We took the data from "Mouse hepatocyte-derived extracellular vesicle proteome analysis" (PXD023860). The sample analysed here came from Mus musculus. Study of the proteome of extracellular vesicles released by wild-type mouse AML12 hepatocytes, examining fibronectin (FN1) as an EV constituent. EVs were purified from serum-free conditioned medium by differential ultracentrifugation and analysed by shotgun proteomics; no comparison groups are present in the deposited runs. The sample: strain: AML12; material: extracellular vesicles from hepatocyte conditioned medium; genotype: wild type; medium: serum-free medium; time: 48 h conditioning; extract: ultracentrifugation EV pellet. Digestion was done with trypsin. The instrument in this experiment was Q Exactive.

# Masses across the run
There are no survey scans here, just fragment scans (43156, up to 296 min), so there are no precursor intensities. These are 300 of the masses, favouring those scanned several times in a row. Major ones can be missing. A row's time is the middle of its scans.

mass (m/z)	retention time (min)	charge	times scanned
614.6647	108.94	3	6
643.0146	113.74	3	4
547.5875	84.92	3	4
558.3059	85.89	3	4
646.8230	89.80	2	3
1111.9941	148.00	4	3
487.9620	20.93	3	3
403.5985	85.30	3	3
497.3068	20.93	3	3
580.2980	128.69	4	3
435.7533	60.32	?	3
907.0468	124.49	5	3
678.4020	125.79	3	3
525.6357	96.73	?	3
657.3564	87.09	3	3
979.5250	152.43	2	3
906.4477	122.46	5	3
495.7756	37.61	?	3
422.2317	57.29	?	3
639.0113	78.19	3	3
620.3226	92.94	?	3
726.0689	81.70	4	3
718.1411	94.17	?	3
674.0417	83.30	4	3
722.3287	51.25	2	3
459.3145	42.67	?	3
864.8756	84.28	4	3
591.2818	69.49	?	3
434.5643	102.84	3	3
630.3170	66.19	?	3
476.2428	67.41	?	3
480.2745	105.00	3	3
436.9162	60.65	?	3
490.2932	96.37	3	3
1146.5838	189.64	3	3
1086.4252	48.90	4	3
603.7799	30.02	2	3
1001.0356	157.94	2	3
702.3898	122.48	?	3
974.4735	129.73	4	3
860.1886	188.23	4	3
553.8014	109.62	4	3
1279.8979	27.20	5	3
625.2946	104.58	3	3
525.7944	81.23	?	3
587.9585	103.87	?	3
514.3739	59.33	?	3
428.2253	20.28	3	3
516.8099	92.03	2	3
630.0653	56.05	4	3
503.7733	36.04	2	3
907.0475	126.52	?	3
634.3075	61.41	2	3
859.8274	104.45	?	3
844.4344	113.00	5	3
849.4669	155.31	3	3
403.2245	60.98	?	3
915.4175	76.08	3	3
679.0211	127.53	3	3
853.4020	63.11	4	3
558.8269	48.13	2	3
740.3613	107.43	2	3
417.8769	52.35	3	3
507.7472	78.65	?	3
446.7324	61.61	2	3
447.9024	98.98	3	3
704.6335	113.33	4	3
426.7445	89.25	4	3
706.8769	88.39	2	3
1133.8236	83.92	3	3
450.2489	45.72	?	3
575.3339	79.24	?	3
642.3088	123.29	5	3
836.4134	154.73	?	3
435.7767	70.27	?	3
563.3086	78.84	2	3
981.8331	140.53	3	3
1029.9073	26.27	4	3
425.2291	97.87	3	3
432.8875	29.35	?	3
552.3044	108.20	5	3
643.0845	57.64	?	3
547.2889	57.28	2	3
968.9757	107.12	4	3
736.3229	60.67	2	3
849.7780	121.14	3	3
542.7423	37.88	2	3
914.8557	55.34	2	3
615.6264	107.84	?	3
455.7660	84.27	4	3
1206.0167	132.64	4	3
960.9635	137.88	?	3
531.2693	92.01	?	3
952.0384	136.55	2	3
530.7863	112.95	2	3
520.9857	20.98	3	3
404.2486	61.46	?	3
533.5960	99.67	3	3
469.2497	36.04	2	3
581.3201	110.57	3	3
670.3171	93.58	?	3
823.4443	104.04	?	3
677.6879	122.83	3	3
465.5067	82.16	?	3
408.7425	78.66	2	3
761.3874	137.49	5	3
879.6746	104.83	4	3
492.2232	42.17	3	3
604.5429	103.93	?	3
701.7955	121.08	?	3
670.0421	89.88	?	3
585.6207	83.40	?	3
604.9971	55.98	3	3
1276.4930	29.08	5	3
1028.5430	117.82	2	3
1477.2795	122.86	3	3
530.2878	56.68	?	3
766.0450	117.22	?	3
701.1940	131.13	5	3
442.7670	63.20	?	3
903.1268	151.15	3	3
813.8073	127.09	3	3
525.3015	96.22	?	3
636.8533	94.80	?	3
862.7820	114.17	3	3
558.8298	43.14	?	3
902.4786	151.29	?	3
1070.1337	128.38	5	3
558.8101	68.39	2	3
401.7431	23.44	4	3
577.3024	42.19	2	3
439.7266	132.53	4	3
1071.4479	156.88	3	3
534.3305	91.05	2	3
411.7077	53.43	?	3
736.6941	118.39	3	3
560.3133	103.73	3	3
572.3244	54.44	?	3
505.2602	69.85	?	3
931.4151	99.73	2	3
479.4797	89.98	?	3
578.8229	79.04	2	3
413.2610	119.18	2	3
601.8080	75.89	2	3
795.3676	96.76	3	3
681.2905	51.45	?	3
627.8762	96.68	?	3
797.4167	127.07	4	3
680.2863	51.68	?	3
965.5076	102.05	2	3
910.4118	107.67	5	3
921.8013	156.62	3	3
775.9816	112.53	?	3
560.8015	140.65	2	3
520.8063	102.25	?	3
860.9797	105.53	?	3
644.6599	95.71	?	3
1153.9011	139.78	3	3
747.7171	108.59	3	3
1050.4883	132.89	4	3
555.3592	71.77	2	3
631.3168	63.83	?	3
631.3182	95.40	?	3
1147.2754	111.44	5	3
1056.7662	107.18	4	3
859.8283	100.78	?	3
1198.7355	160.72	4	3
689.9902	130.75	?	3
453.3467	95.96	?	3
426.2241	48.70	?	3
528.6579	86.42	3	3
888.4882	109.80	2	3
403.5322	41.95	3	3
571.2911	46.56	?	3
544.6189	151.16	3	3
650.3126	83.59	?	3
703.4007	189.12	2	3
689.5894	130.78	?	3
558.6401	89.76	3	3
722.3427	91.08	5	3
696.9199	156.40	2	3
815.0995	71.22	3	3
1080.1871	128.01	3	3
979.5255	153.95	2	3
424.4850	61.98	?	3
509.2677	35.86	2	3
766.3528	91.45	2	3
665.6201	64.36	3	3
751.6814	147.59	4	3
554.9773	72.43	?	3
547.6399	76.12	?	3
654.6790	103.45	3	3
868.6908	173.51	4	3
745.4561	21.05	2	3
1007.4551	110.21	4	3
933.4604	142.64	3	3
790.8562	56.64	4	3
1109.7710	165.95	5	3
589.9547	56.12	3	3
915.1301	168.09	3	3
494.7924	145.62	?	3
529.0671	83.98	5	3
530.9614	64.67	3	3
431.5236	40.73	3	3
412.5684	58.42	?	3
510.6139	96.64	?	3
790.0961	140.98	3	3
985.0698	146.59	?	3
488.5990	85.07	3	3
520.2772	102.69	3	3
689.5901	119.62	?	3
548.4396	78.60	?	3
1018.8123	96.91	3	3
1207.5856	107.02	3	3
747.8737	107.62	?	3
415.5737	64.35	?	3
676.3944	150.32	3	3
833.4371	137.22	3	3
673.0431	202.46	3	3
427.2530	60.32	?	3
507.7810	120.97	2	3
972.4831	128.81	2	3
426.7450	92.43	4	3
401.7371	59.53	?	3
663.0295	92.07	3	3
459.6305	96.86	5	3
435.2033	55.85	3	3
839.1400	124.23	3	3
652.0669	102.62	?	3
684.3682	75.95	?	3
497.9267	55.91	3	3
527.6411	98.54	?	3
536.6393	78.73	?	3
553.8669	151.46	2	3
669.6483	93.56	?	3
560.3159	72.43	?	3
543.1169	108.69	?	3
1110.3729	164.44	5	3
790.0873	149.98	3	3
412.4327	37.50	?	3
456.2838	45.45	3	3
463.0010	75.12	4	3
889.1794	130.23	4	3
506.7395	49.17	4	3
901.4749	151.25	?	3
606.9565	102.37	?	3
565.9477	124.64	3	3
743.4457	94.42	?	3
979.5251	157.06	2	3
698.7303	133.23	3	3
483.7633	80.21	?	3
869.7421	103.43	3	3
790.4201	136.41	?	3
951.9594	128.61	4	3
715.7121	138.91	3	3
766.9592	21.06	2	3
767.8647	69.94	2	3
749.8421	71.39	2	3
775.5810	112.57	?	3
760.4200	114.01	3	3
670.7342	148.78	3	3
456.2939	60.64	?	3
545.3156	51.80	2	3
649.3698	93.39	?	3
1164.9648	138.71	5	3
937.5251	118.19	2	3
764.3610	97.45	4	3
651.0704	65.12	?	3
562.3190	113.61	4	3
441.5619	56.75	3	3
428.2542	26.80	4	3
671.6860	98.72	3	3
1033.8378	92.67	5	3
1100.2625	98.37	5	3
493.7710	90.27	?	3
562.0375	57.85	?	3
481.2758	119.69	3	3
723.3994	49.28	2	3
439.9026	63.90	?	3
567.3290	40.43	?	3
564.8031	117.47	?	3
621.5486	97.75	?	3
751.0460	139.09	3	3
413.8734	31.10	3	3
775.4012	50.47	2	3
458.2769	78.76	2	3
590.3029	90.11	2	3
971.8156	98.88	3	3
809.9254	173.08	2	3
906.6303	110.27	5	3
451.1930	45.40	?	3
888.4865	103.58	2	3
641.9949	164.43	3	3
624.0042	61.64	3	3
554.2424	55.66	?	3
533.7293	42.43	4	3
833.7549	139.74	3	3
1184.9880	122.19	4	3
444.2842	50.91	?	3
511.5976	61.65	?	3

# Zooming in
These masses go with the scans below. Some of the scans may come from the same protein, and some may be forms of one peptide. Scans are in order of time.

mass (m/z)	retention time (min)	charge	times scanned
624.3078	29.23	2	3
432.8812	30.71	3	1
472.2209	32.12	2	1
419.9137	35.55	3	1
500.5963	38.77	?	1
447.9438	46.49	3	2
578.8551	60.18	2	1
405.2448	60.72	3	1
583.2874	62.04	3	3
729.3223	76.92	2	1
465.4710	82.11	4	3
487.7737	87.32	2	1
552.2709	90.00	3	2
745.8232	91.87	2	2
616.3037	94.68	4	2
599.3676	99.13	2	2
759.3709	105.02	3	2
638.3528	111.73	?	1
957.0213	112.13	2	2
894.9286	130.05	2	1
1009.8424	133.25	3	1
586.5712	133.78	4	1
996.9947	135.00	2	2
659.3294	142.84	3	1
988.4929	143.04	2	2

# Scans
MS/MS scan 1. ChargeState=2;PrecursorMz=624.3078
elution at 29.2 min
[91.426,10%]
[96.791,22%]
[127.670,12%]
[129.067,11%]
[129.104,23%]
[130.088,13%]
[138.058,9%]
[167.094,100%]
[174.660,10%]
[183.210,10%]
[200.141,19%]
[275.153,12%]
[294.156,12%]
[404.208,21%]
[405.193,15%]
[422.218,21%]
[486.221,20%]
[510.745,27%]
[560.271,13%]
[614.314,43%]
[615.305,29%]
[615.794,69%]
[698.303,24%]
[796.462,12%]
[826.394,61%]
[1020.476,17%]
Fragment annotation: 826.394 y6; 560.271 y8^2+; 422.218 b3; 404.208 b3-H2O; 405.193 b3-NH3; 615.305 precursor-H2O^2+; 615.794 precursor-NH3^2+
Match: QRHQEQHER - 0.90
Protein: Epidermal profilaggrin (Q61566)

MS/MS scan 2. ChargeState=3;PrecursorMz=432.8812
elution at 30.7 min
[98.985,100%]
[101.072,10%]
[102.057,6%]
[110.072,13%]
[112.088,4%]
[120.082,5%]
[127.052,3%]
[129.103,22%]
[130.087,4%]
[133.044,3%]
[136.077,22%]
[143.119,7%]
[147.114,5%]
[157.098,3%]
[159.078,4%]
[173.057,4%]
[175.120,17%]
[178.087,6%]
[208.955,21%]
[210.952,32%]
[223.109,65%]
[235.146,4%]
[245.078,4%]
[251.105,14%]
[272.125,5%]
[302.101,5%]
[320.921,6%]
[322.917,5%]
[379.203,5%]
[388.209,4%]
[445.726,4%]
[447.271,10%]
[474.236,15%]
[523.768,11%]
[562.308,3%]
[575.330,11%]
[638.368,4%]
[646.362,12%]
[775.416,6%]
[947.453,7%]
Fragment annotation: 147.114 y1; 575.330 y5; 947.453 y8; 474.236 y8^2+; 523.768 y9^2+; 251.105 b2; 129.103 y1-H2O; 130.087 y1-NH3; 223.109 a2; 102.057 imm(E); 112.088 imm(R-NH3); 136.077 imm(Y)
Match: YSVEENNTGRK - 0.90
Protein: Protein TOPAZ1 (Topaz1, E5FYH1)

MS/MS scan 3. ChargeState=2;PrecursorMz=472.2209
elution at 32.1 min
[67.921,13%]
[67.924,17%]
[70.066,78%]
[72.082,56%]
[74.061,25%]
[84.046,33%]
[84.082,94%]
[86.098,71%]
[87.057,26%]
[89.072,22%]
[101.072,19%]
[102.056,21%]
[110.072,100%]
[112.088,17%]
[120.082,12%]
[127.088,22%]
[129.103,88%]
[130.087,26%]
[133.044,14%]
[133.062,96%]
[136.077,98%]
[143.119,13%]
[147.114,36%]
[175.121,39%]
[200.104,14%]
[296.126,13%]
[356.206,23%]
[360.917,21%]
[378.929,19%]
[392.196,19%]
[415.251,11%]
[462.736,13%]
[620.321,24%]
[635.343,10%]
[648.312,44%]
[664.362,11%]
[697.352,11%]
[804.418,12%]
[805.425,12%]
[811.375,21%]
Fragment annotation: 133.062 y1; 296.126 y2; 200.104 b2; 356.206 b3; 648.312 b5; 811.375 b6; 620.321 a5; 84.046 imm(E-H2O); 87.057 imm(N); 101.072 imm(Q); 102.056 imm(E); 112.088 imm(R-NH3); 136.077 imm(Y)
Match: AQRYEYN - 0.90
Protein: Galectin-3-binding protein (Lgals3bp, Q07797)

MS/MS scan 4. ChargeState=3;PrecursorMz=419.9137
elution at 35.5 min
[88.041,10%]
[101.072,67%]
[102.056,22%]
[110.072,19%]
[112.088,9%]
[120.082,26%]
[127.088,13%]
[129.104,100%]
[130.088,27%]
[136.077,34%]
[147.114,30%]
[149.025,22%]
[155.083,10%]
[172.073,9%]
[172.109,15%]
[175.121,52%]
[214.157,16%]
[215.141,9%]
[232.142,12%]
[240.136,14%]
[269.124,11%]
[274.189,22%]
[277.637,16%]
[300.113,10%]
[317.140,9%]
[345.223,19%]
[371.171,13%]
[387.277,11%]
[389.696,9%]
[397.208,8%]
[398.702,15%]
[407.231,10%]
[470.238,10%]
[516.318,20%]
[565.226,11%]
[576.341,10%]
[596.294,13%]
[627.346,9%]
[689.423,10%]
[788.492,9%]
Fragment annotation: 147.114 y1; 576.341 y5; 689.423 y6; 788.492 y7; 371.171 b4; 470.238 b5; 129.104 y1-H2O; 130.088 y1-NH3; 101.072 a1; 172.109 a2; 102.056 imm(E)
Match: [Carbamidomethyl]-AANGVVLATEKK - 0.40
Protein: Proteasome subunit alpha type-2 (Psma2, P49722), if the peptide is right

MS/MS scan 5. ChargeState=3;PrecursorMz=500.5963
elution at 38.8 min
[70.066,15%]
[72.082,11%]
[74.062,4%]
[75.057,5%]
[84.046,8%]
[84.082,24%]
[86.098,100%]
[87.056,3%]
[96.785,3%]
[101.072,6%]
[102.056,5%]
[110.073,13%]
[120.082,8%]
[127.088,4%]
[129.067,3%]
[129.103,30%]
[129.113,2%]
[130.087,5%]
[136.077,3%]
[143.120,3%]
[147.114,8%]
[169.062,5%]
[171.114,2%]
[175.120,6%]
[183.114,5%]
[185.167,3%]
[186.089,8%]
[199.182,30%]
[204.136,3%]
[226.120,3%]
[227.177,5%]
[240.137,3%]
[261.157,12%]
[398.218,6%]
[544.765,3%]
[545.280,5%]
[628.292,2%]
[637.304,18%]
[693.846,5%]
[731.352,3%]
Fragment annotation: 147.114 y1; 74.062 y1^2+; 204.136 y2; 261.157 y3; 398.218 y4; 731.352 y7; 544.765 y10^2+; 637.304 y12^2+; 693.846 y13^2+; 227.177 b2; 129.103 y1-H2O; 130.087 y1-NH3; 628.292 y12-H2O^2+; 199.182 a2; 143.120 internal IG-CO; 171.114 internal IG; 186.089 internal GQ; 84.046 imm(Q-NH3); 84.082 imm(K-NH3); 86.098 imm(L/I); 87.056 imm(N); 101.072 imm(Q); 110.073 imm(H); 120.082 imm(F)
Match: LIGQNDKADFHGGK - 0.99
Protein: Alpha-2-antiplasmin (Serpinf2, Q61247)

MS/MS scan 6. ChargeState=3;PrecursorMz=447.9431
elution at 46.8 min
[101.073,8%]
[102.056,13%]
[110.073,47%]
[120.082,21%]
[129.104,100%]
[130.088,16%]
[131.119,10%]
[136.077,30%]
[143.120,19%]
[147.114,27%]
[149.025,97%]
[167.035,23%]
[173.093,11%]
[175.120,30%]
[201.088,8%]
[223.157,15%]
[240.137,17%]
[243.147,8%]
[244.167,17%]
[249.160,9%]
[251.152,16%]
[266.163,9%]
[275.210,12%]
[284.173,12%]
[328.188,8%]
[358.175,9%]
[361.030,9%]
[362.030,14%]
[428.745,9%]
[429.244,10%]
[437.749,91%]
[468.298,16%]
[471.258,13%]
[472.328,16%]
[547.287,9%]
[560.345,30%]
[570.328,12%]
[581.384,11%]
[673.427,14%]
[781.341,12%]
Fragment annotation: 147.114 y1; 275.210 y2; 560.345 y5; 673.427 y6; 243.147 b2; 358.175 b3; 471.258 b4; 570.328 b5; 129.104 y1-H2O; 130.088 y1-NH3; 102.056 imm(E)
Match: [Carbamidomethyl]-GKDIVVLGVEKK - 0.45 / GK[Carbamidomethyl]DIVVLGVEKK - 0.30
The doubt is over which residue is modified.
Protein: Proteasome subunit alpha type-7 (Psma7, Q9Z2U0), if the peptide is right

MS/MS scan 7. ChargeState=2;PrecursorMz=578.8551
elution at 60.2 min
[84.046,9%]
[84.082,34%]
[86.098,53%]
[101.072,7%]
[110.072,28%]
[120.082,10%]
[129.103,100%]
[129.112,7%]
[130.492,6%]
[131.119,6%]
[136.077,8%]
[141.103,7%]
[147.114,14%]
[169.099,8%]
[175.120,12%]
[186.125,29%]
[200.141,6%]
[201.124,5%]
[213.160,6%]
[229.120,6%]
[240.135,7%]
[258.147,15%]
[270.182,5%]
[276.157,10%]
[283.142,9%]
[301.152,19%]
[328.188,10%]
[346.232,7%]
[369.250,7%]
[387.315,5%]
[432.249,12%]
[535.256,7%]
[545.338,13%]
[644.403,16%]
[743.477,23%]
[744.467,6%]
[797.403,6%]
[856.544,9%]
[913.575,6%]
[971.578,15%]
Fragment annotation: 147.114 y1; 276.157 y2; 432.249 y4; 545.338 y5; 644.403 y6; 743.477 y7; 856.544 y8; 971.578 y9; 186.125 b2; 301.152 b3; 129.103 y1-H2O; 258.147 y2-H2O; 169.099 b2-NH3; 283.142 b3-H2O; 201.124 internal DI-CO; 213.160 internal IV; 229.120 internal DI; 270.182 internal VLG; 328.188 internal DIV; 369.250 internal VVLG; 84.046 imm(E-H2O); 84.082 imm(K-NH3); 86.098 imm(L/I)
Match: GKDIVVLGVEK - 0.99
Protein: Proteasome subunit alpha type-7 (Psma7, Q9Z2U0)

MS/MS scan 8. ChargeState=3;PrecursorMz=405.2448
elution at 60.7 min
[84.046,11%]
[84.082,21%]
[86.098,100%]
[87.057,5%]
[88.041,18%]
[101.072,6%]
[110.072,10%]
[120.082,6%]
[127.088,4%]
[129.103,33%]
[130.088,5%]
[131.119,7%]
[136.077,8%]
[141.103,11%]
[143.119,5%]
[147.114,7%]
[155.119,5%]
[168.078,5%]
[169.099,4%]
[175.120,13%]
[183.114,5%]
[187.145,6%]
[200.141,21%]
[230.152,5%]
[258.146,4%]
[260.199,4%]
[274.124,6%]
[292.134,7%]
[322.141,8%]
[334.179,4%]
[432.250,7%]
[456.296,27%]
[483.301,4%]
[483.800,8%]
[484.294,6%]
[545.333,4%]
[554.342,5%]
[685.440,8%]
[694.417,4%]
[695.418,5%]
Fragment annotation: 147.114 y1; 432.250 y4; 545.333 y5; 129.103 y1-H2O; 130.088 y1-NH3; 258.146 y2-H2O; 87.057 a1; 84.046 imm(E-H2O); 84.082 imm(K-NH3); 86.098 imm(L/I); 88.041 imm(D)
Match: [Carbamidomethyl]-GKDIVVLGVEK - 0.20 / GK[Carbamidomethyl]DIVVLGVEK - 0.10
The doubt is over which residue is modified.
Protein: Proteasome subunit alpha type-7 (Psma7, Q9Z2U0), if the peptide is right

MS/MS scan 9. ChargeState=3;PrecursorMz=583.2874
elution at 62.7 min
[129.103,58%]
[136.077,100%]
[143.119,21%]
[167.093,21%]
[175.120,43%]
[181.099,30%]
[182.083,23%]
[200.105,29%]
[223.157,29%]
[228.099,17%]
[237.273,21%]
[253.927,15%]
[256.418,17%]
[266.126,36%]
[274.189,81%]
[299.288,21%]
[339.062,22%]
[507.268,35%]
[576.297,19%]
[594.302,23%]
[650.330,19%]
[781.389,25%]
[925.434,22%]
Fragment annotation: none
Match: no confident match

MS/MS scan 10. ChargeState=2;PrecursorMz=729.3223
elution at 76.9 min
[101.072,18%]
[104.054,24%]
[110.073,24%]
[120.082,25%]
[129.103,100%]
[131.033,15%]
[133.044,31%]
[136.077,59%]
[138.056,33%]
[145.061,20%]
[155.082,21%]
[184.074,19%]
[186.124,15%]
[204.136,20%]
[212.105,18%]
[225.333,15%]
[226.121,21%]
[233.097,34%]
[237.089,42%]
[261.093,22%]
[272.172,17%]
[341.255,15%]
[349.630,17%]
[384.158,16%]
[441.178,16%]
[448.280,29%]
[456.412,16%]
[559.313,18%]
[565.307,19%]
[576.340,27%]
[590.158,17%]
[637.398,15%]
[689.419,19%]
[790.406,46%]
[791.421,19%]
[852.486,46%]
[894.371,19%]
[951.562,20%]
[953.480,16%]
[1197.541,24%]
Fragment annotation: 565.307 y5; 790.406 y7; 953.480 y8; 1197.541 y10; 261.093 b2; 129.103 y1-H2O; 233.097 a2; 101.072 imm(Q); 104.054 imm(M); 120.082 imm(F); 136.077 imm(Y)
Match: MEEDYPQFSSPK - 0.90
Protein: Alpha-2-antiplasmin (Serpinf2, Q61247)

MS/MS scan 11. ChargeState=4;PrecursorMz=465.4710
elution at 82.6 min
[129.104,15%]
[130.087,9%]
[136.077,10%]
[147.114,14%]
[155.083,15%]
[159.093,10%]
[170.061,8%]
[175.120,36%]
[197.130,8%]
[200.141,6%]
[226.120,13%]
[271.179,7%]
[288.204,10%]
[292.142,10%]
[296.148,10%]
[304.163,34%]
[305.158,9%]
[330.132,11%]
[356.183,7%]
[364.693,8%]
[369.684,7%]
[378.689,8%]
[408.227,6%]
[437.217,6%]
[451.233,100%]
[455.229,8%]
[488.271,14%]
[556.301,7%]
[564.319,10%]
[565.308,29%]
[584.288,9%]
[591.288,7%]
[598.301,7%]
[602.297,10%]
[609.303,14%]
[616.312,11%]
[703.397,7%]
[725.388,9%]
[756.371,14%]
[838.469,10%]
Fragment annotation: none
Match: unidentified

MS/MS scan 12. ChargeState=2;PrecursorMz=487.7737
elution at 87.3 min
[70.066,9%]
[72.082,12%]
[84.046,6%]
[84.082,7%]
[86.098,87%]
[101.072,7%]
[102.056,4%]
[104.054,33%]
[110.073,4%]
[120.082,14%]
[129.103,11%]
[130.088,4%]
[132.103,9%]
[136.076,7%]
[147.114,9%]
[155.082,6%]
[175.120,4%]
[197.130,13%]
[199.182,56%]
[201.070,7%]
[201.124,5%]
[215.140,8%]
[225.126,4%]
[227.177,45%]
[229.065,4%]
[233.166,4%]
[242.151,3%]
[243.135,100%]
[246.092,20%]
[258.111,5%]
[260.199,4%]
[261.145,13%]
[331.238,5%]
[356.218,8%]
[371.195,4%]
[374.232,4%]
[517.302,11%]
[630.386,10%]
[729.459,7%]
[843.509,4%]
Fragment annotation: 147.114 y1; 260.199 y2; 331.238 y3; 517.302 y5; 630.386 y6; 729.459 y7; 246.092 b2; 129.103 y1-H2O; 130.088 y1-NH3; 229.065 b2-NH3; 258.111 internal ADA; 371.195 internal LADA; 72.082 imm(V); 84.082 imm(K-NH3); 86.098 imm(L/I); 104.054 imm(M)
Match: MNVLADALK - 0.99
Protein: Small ribosomal subunit protein uS8 (Rps15a, P62245)

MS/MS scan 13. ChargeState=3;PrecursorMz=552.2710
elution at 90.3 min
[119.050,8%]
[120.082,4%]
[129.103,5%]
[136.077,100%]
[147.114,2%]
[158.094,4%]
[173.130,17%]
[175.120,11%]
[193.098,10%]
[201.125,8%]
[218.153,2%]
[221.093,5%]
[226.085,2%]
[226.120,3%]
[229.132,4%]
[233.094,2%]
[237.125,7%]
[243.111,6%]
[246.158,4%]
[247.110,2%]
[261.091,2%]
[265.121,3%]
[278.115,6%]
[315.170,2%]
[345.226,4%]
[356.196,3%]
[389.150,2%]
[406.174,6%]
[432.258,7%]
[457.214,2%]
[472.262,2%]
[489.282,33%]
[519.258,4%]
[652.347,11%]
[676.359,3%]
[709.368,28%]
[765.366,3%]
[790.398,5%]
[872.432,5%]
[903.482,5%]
Fragment annotation: 175.120 y1; 246.158 y2; 345.226 y3; 432.258 y4; 489.282 y5; 652.347 y6; 709.368 y7; 872.432 y8; 278.115 b2; 406.174 b3; 519.258 b4; 158.094 y1-NH3; 229.132 y2-NH3; 261.091 b2-NH3; 389.150 b3-NH3; 765.366 b6-H2O; 193.098 internal YG-CO; 221.093 internal YG; 237.125 internal YT-CO; 243.111 internal NQ; 247.110 internal YT-H2O; 265.121 internal YT; 315.170 internal GSVA; 356.196 internal NQL; 136.077 imm(Y)
Match: YNQLYTYGYGSVAR - 0.99
Protein: Galectin-3-binding protein (Lgals3bp, Q07797)

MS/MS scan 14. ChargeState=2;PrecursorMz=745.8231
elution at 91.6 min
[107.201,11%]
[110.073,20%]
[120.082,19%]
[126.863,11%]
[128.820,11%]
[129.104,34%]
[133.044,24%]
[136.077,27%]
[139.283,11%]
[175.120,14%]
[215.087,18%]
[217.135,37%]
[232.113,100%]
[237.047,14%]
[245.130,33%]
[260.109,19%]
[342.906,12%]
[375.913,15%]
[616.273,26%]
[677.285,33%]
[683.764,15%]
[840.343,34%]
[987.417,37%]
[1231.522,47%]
Fragment annotation: 175.120 y1; 677.285 y7; 840.343 y8; 987.417 y9; 1231.522 y11; 616.273 y11^2+; 260.109 b2; 133.044 a1; 232.113 a2; 217.135 internal PF-CO; 245.130 internal PF; 120.082 imm(F); 136.077 imm(Y)
Match: C[Carbamidomethyl]VPFFYGGC[Carbamidomethyl]GGNR - 0.90
Protein: Amyloid-beta precursor protein (App, P12023)

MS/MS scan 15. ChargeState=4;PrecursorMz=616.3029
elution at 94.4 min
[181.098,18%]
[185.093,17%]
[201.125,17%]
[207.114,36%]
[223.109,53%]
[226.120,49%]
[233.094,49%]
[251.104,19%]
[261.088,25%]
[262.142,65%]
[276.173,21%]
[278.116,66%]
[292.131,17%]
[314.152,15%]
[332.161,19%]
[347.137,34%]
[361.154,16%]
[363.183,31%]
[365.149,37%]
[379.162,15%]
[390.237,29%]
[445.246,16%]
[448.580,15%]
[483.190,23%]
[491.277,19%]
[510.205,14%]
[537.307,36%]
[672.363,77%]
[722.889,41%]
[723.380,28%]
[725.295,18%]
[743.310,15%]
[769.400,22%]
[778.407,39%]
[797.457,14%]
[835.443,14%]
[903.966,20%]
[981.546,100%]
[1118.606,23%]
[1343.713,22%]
Fragment annotation: 262.142 y2; 390.237 y3; 537.307 y4; 797.457 y6; 981.546 y8; 491.277 y8^2+; 1118.606 y9; 1343.713 y11; 672.363 y11^2+; 448.580 y11^3+; 722.889 y12^2+; 903.966 y15^2+; 278.116 b2; 365.149 b3; 743.310 b6; 778.407 y13-NH3^2+; 261.088 b2-NH3; 347.137 b3-H2O; 510.205 b4-H2O; 725.295 b6-H2O; 185.093 internal PS; 223.109 internal SY-CO; 226.120 internal PQ; 233.094 internal SY-H2O; 251.104 internal SY; 276.173 internal FK; 292.131 internal YQ; 314.152 internal PSF-H2O; 332.161 internal PSF; 361.154 internal SYQ-H2O; 379.162 internal SYQ; 445.246 internal PSFL
Match: YNSYQSFQTPQHPSFLFKDK - 0.99
Protein: Galectin-3-binding protein (Lgals3bp, Q07797)

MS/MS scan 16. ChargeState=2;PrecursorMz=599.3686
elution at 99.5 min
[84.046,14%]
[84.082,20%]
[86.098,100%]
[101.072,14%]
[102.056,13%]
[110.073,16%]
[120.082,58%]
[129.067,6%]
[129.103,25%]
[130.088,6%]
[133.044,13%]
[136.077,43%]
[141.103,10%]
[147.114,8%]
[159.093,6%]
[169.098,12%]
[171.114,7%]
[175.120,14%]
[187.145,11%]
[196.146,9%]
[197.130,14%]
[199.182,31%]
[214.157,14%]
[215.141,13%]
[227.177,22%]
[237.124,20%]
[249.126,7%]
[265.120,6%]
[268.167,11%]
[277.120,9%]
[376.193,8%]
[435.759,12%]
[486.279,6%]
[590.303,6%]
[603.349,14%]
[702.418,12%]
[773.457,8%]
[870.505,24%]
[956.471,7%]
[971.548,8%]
Fragment annotation: 603.349 y5; 702.418 y6; 773.457 y7; 870.505 y8; 435.759 y8^2+; 971.548 y9; 486.279 y9^2+; 227.177 b2; 199.182 a2; 268.167 internal PAV; 84.046 imm(E-H2O); 86.098 imm(L/I); 102.056 imm(E)
Match: LITPAVVSERL - 0.99
Protein: Small ribosomal subunit protein eS25 (Rps25, P62852)

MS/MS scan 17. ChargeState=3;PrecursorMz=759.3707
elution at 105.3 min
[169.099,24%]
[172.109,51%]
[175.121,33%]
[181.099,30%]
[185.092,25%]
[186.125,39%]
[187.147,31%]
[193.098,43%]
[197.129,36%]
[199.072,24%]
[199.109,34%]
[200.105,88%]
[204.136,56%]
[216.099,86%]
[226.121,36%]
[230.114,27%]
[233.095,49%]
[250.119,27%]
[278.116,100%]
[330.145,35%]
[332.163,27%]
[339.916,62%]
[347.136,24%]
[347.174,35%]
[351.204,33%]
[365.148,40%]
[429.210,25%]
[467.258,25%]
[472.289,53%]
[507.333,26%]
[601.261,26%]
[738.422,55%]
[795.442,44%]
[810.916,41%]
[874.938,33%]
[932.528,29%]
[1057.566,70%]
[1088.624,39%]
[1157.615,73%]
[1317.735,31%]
Fragment annotation: 204.136 y1; 351.204 y2; 795.442 y6; 1157.615 y9; 810.916 y13^2+; 874.938 y14^2+; 278.116 b2; 365.148 b3; 186.125 y1-H2O; 347.136 b3-H2O; 250.119 a2; 332.163 internal PSF
Match: YNSYQSFQTPQHPSFLFK[Carbamidomethyl] - 0.40
Protein: Galectin-3-binding protein (Lgals3bp, Q07797), if the peptide is right

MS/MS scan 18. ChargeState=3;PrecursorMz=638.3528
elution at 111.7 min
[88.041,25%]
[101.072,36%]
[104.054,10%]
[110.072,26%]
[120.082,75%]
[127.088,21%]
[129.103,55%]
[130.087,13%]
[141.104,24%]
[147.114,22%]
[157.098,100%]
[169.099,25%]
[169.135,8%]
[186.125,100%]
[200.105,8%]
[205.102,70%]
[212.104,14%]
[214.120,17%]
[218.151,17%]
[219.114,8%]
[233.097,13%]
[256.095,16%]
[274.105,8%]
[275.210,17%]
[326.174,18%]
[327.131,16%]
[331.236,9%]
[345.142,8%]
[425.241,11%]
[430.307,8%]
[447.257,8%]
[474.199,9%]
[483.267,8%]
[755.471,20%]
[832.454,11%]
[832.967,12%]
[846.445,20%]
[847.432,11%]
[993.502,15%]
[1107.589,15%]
Fragment annotation: 147.114 y1; 218.151 y2; 331.236 y3; 430.307 y4; 755.471 y7; 233.097 b2; 129.103 y1-H2O; 130.087 y1-NH3; 832.454 y15-NH3^2+; 205.102 a2; 326.174 internal PVE; 425.241 internal VPVE; 101.072 imm(Q); 104.054 imm(M); 110.072 imm(H); 120.082 imm(F)
Match: TMQALEFHTVPVEVLAK - 0.90
Protein: Galectin-3-binding protein (Lgals3bp, Q07797)

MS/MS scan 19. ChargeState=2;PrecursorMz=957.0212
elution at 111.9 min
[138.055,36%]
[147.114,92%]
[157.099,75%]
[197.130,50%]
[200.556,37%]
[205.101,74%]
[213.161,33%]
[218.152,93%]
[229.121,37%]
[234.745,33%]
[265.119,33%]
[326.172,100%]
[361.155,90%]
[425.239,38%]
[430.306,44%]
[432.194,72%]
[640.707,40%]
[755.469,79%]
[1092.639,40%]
Same neutral mass as scan 18, in a different charge state and at about the same time. Recurring here: scan 18's y1, y2, y4 and y7.
Fragment annotation: 147.114 y1; 218.152 y2; 430.306 y4; 755.469 y7; 1092.639 y10; 361.155 b3; 432.194 b4; 205.101 a2; 197.130 internal VP; 213.161 internal VL; 229.121 internal VE; 326.172 internal PVE; 425.239 internal VPVE
Match: TMQALEFHTVPVEVLAK - 0.90
Protein: Galectin-3-binding protein (Lgals3bp, Q07797)

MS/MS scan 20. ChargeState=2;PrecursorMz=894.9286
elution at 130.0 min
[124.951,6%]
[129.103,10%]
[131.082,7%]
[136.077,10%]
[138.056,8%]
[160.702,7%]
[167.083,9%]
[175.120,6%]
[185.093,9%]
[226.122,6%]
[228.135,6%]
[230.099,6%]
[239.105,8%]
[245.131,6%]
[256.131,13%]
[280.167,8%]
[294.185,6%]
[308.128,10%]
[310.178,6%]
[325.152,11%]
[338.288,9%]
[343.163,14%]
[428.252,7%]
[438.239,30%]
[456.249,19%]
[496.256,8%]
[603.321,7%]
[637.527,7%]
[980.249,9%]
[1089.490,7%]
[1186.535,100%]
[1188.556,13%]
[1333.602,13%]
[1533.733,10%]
Fragment annotation: 175.120 y1; 496.256 y4; 1089.490 y10; 1186.535 y11; 1333.602 y12; 1533.733 y14; 256.131 b2; 343.163 b3; 456.249 b4; 603.321 b5; 325.152 b3-H2O; 438.239 b4-H2O; 131.082 a1; 228.135 a2; 428.252 a4; 167.083 internal PS-H2O; 185.093 internal PS; 245.131 internal FP
Match: [Carbamidomethyl]-TPSLFPC[Carbamidomethyl]ASGAFSSFR - 0.35
Protein: Galectin-3-binding protein (Lgals3bp, Q07797), if the peptide is right

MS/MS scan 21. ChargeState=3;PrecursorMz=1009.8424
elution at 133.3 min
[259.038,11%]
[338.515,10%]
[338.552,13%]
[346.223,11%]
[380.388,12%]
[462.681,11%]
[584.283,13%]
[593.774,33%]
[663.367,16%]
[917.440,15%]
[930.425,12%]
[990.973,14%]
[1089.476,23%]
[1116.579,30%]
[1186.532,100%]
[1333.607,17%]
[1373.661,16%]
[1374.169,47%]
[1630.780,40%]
Fragment annotation: 1089.476 y10; 1186.532 y11; 593.774 y11^2+; 1333.607 y12; 1630.780 y15; 1373.661 y26^2+; 1374.169 y26^2+ 13C
Match: APIPTALDTNSSKTPSLFPC[Carbamidomethyl]ASGAFSSFR - 0.60
Protein: Galectin-3-binding protein (Lgals3bp, Q07797), if the peptide is right

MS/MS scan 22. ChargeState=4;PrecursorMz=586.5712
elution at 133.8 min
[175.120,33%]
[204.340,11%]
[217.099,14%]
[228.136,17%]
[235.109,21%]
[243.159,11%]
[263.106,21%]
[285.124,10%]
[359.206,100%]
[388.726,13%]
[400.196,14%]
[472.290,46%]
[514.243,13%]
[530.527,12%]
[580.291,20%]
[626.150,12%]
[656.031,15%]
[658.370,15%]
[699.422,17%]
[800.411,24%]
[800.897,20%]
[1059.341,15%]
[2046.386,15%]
Fragment annotation: 175.120 y1; 359.206 y3; 472.290 y4; 699.422 y6; 263.106 b2; 228.136 y4-NH3^2+; 235.109 a2
Match: FDVQLKDLEKWQNNLLPSR - 0.90
Protein: Small ribosomal subunit protein uS8 (Rps15a, P62245)

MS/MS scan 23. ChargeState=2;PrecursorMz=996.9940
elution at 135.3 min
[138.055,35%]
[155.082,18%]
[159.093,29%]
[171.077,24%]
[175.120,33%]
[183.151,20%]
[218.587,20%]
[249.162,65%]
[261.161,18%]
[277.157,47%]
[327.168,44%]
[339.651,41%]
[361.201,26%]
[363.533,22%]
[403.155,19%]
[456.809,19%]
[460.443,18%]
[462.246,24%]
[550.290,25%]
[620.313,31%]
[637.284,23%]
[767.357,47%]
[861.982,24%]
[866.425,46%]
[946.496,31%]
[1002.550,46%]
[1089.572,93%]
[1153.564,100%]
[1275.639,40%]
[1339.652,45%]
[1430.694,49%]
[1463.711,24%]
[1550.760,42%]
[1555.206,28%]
Fragment annotation: 175.120 y1; 361.201 y2; 462.246 y3; 620.313 y5; 767.357 y6; 866.425 y7; 1153.564 y10; 1339.652 y11; 277.157 b2; 1089.572 y10-CH4SO; 1550.760 y14-CH4SO; 249.162 a2; 159.093 imm(W)
Match: LYTSSTWSSLVM[Oxidation]ASTWR at M+1 - 0.99
Protein: Galectin-3-binding protein (Lgals3bp, Q07797)

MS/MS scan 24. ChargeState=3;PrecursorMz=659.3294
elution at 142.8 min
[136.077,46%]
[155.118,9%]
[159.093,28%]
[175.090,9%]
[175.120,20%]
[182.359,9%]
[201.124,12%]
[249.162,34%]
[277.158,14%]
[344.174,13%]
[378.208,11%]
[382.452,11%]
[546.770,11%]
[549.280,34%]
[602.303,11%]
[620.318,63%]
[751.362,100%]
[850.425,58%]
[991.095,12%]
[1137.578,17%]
Fragment annotation: 175.120 y1; 549.280 y4; 620.318 y5; 751.362 y6; 850.425 y7; 1137.578 y10; 277.158 b2; 378.208 b3; 344.174 y2-NH3; 602.303 y5-H2O; 249.162 a2; 201.124 internal SL; 136.077 imm(Y); 159.093 imm(W)
Match: LYTSSTWSSLVMASTWR - 0.99
Protein: Galectin-3-binding protein (Lgals3bp, Q07797)

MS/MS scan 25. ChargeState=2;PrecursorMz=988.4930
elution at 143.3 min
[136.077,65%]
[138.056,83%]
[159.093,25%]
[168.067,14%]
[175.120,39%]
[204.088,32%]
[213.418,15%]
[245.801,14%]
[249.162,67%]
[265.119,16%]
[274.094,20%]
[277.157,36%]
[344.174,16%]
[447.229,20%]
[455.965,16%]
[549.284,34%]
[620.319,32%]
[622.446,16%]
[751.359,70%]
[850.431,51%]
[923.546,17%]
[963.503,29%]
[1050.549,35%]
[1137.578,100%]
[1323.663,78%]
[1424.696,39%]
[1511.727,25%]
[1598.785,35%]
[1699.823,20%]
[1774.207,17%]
The same neutral mass as scan 24, in a different charge state and at about the same time. Shared peaks include that scan's b2, y1, y4, y5, y6, y7 and y10.
Fragment annotation: 175.120 y1; 549.284 y4; 620.319 y5; 751.359 y6; 850.431 y7; 963.503 y8; 1050.549 y9; 1137.578 y10; 1323.663 y11; 1424.696 y12; 1511.727 y13; 1598.785 y14; 1699.823 y15; 277.157 b2; 344.174 y2-NH3; 447.229 b4-H2O; 249.162 a2; 265.119 internal YT; 136.077 imm(Y); 159.093 imm(W)
Match: LYTSSTWSSLVMASTWR - 0.99
Protein: Galectin-3-binding protein (Lgals3bp, Q07797)

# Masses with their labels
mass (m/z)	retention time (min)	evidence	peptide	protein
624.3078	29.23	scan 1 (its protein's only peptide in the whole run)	QRHQEQHER	Epidermal profilaggrin (Q61566) (rests on one peptide)
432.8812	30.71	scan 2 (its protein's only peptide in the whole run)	YSVEENNTGRK	Topaz1 (rests on one peptide)
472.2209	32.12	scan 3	AQRYEYN	Lgals3bp
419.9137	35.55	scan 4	[Carbamidomethyl]-AANGVVLATEKK (only a guess)	Psma2, if the peptide is right
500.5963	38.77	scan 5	LIGQNDKADFHGGK	Serpinf2
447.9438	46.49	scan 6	[Carbamidomethyl]-GKDIVVLGVEKK (only a guess)	Psma7, if the peptide is right
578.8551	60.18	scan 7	GKDIVVLGVEK	Psma7
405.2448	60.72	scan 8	[Carbamidomethyl]-GKDIVVLGVEK (only a guess)	Psma7, if the peptide is right
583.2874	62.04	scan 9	no label	-
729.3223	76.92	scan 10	MEEDYPQFSSPK	Serpinf2
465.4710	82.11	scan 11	no label	-
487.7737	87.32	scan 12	MNVLADALK	Rps15a
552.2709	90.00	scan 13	YNQLYTYGYGSVAR	Lgals3bp
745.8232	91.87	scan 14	C[Carbamidomethyl]VPFFYGGC[Carbamidomethyl]GGNR	App
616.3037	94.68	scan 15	YNSYQSFQTPQHPSFLFKDK	Lgals3bp
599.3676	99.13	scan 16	LITPAVVSERL	Rps25
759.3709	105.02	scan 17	YNSYQSFQTPQHPSFLFK[Carbamidomethyl] (only a guess)	Lgals3bp, if the peptide is right
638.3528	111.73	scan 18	TMQALEFHTVPVEVLAK	Lgals3bp
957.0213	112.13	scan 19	TMQALEFHTVPVEVLAK	Lgals3bp
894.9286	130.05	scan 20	[Carbamidomethyl]-TPSLFPC[Carbamidomethyl]ASGAFSSFR (only a guess)	Lgals3bp, if the peptide is right
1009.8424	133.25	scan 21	APIPTALDTNSSKTPSLFPC[Carbamidomethyl]ASGAFSSFR (uncertain)	Lgals3bp, if the peptide is right
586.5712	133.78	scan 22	FDVQLKDLEKWQNNLLPSR	Rps15a
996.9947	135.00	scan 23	LYTSSTWSSLVM[Oxidation]ASTWR at M+1	Lgals3bp
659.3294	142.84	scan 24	LYTSSTWSSLVMASTWR	Lgals3bp
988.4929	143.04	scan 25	LYTSSTWSSLVMASTWR	Lgals3bp

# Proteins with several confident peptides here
- Scans 3, 13, 15, 18, 19, 23, 24 and 25: 5 peptides of Galectin-3-binding protein (Lgals3bp, Q07797). These scans cover residues 377-393, 408-431 and 433-466 of its 577 residues. Scans 17, 20 and 21 may belong here too.
- Scans 5 and 10: 2 peptides of Alpha-2-antiplasmin (Serpinf2, Q61247). These scans cover residues 455-468 and 480-491 of its 491 residues.
- Scans 12 and 22: 2 peptides of Small ribosomal subunit protein uS8 (Rps15a, P62245). These scans cover residues 4-12 and 79-97 of its 130 residues.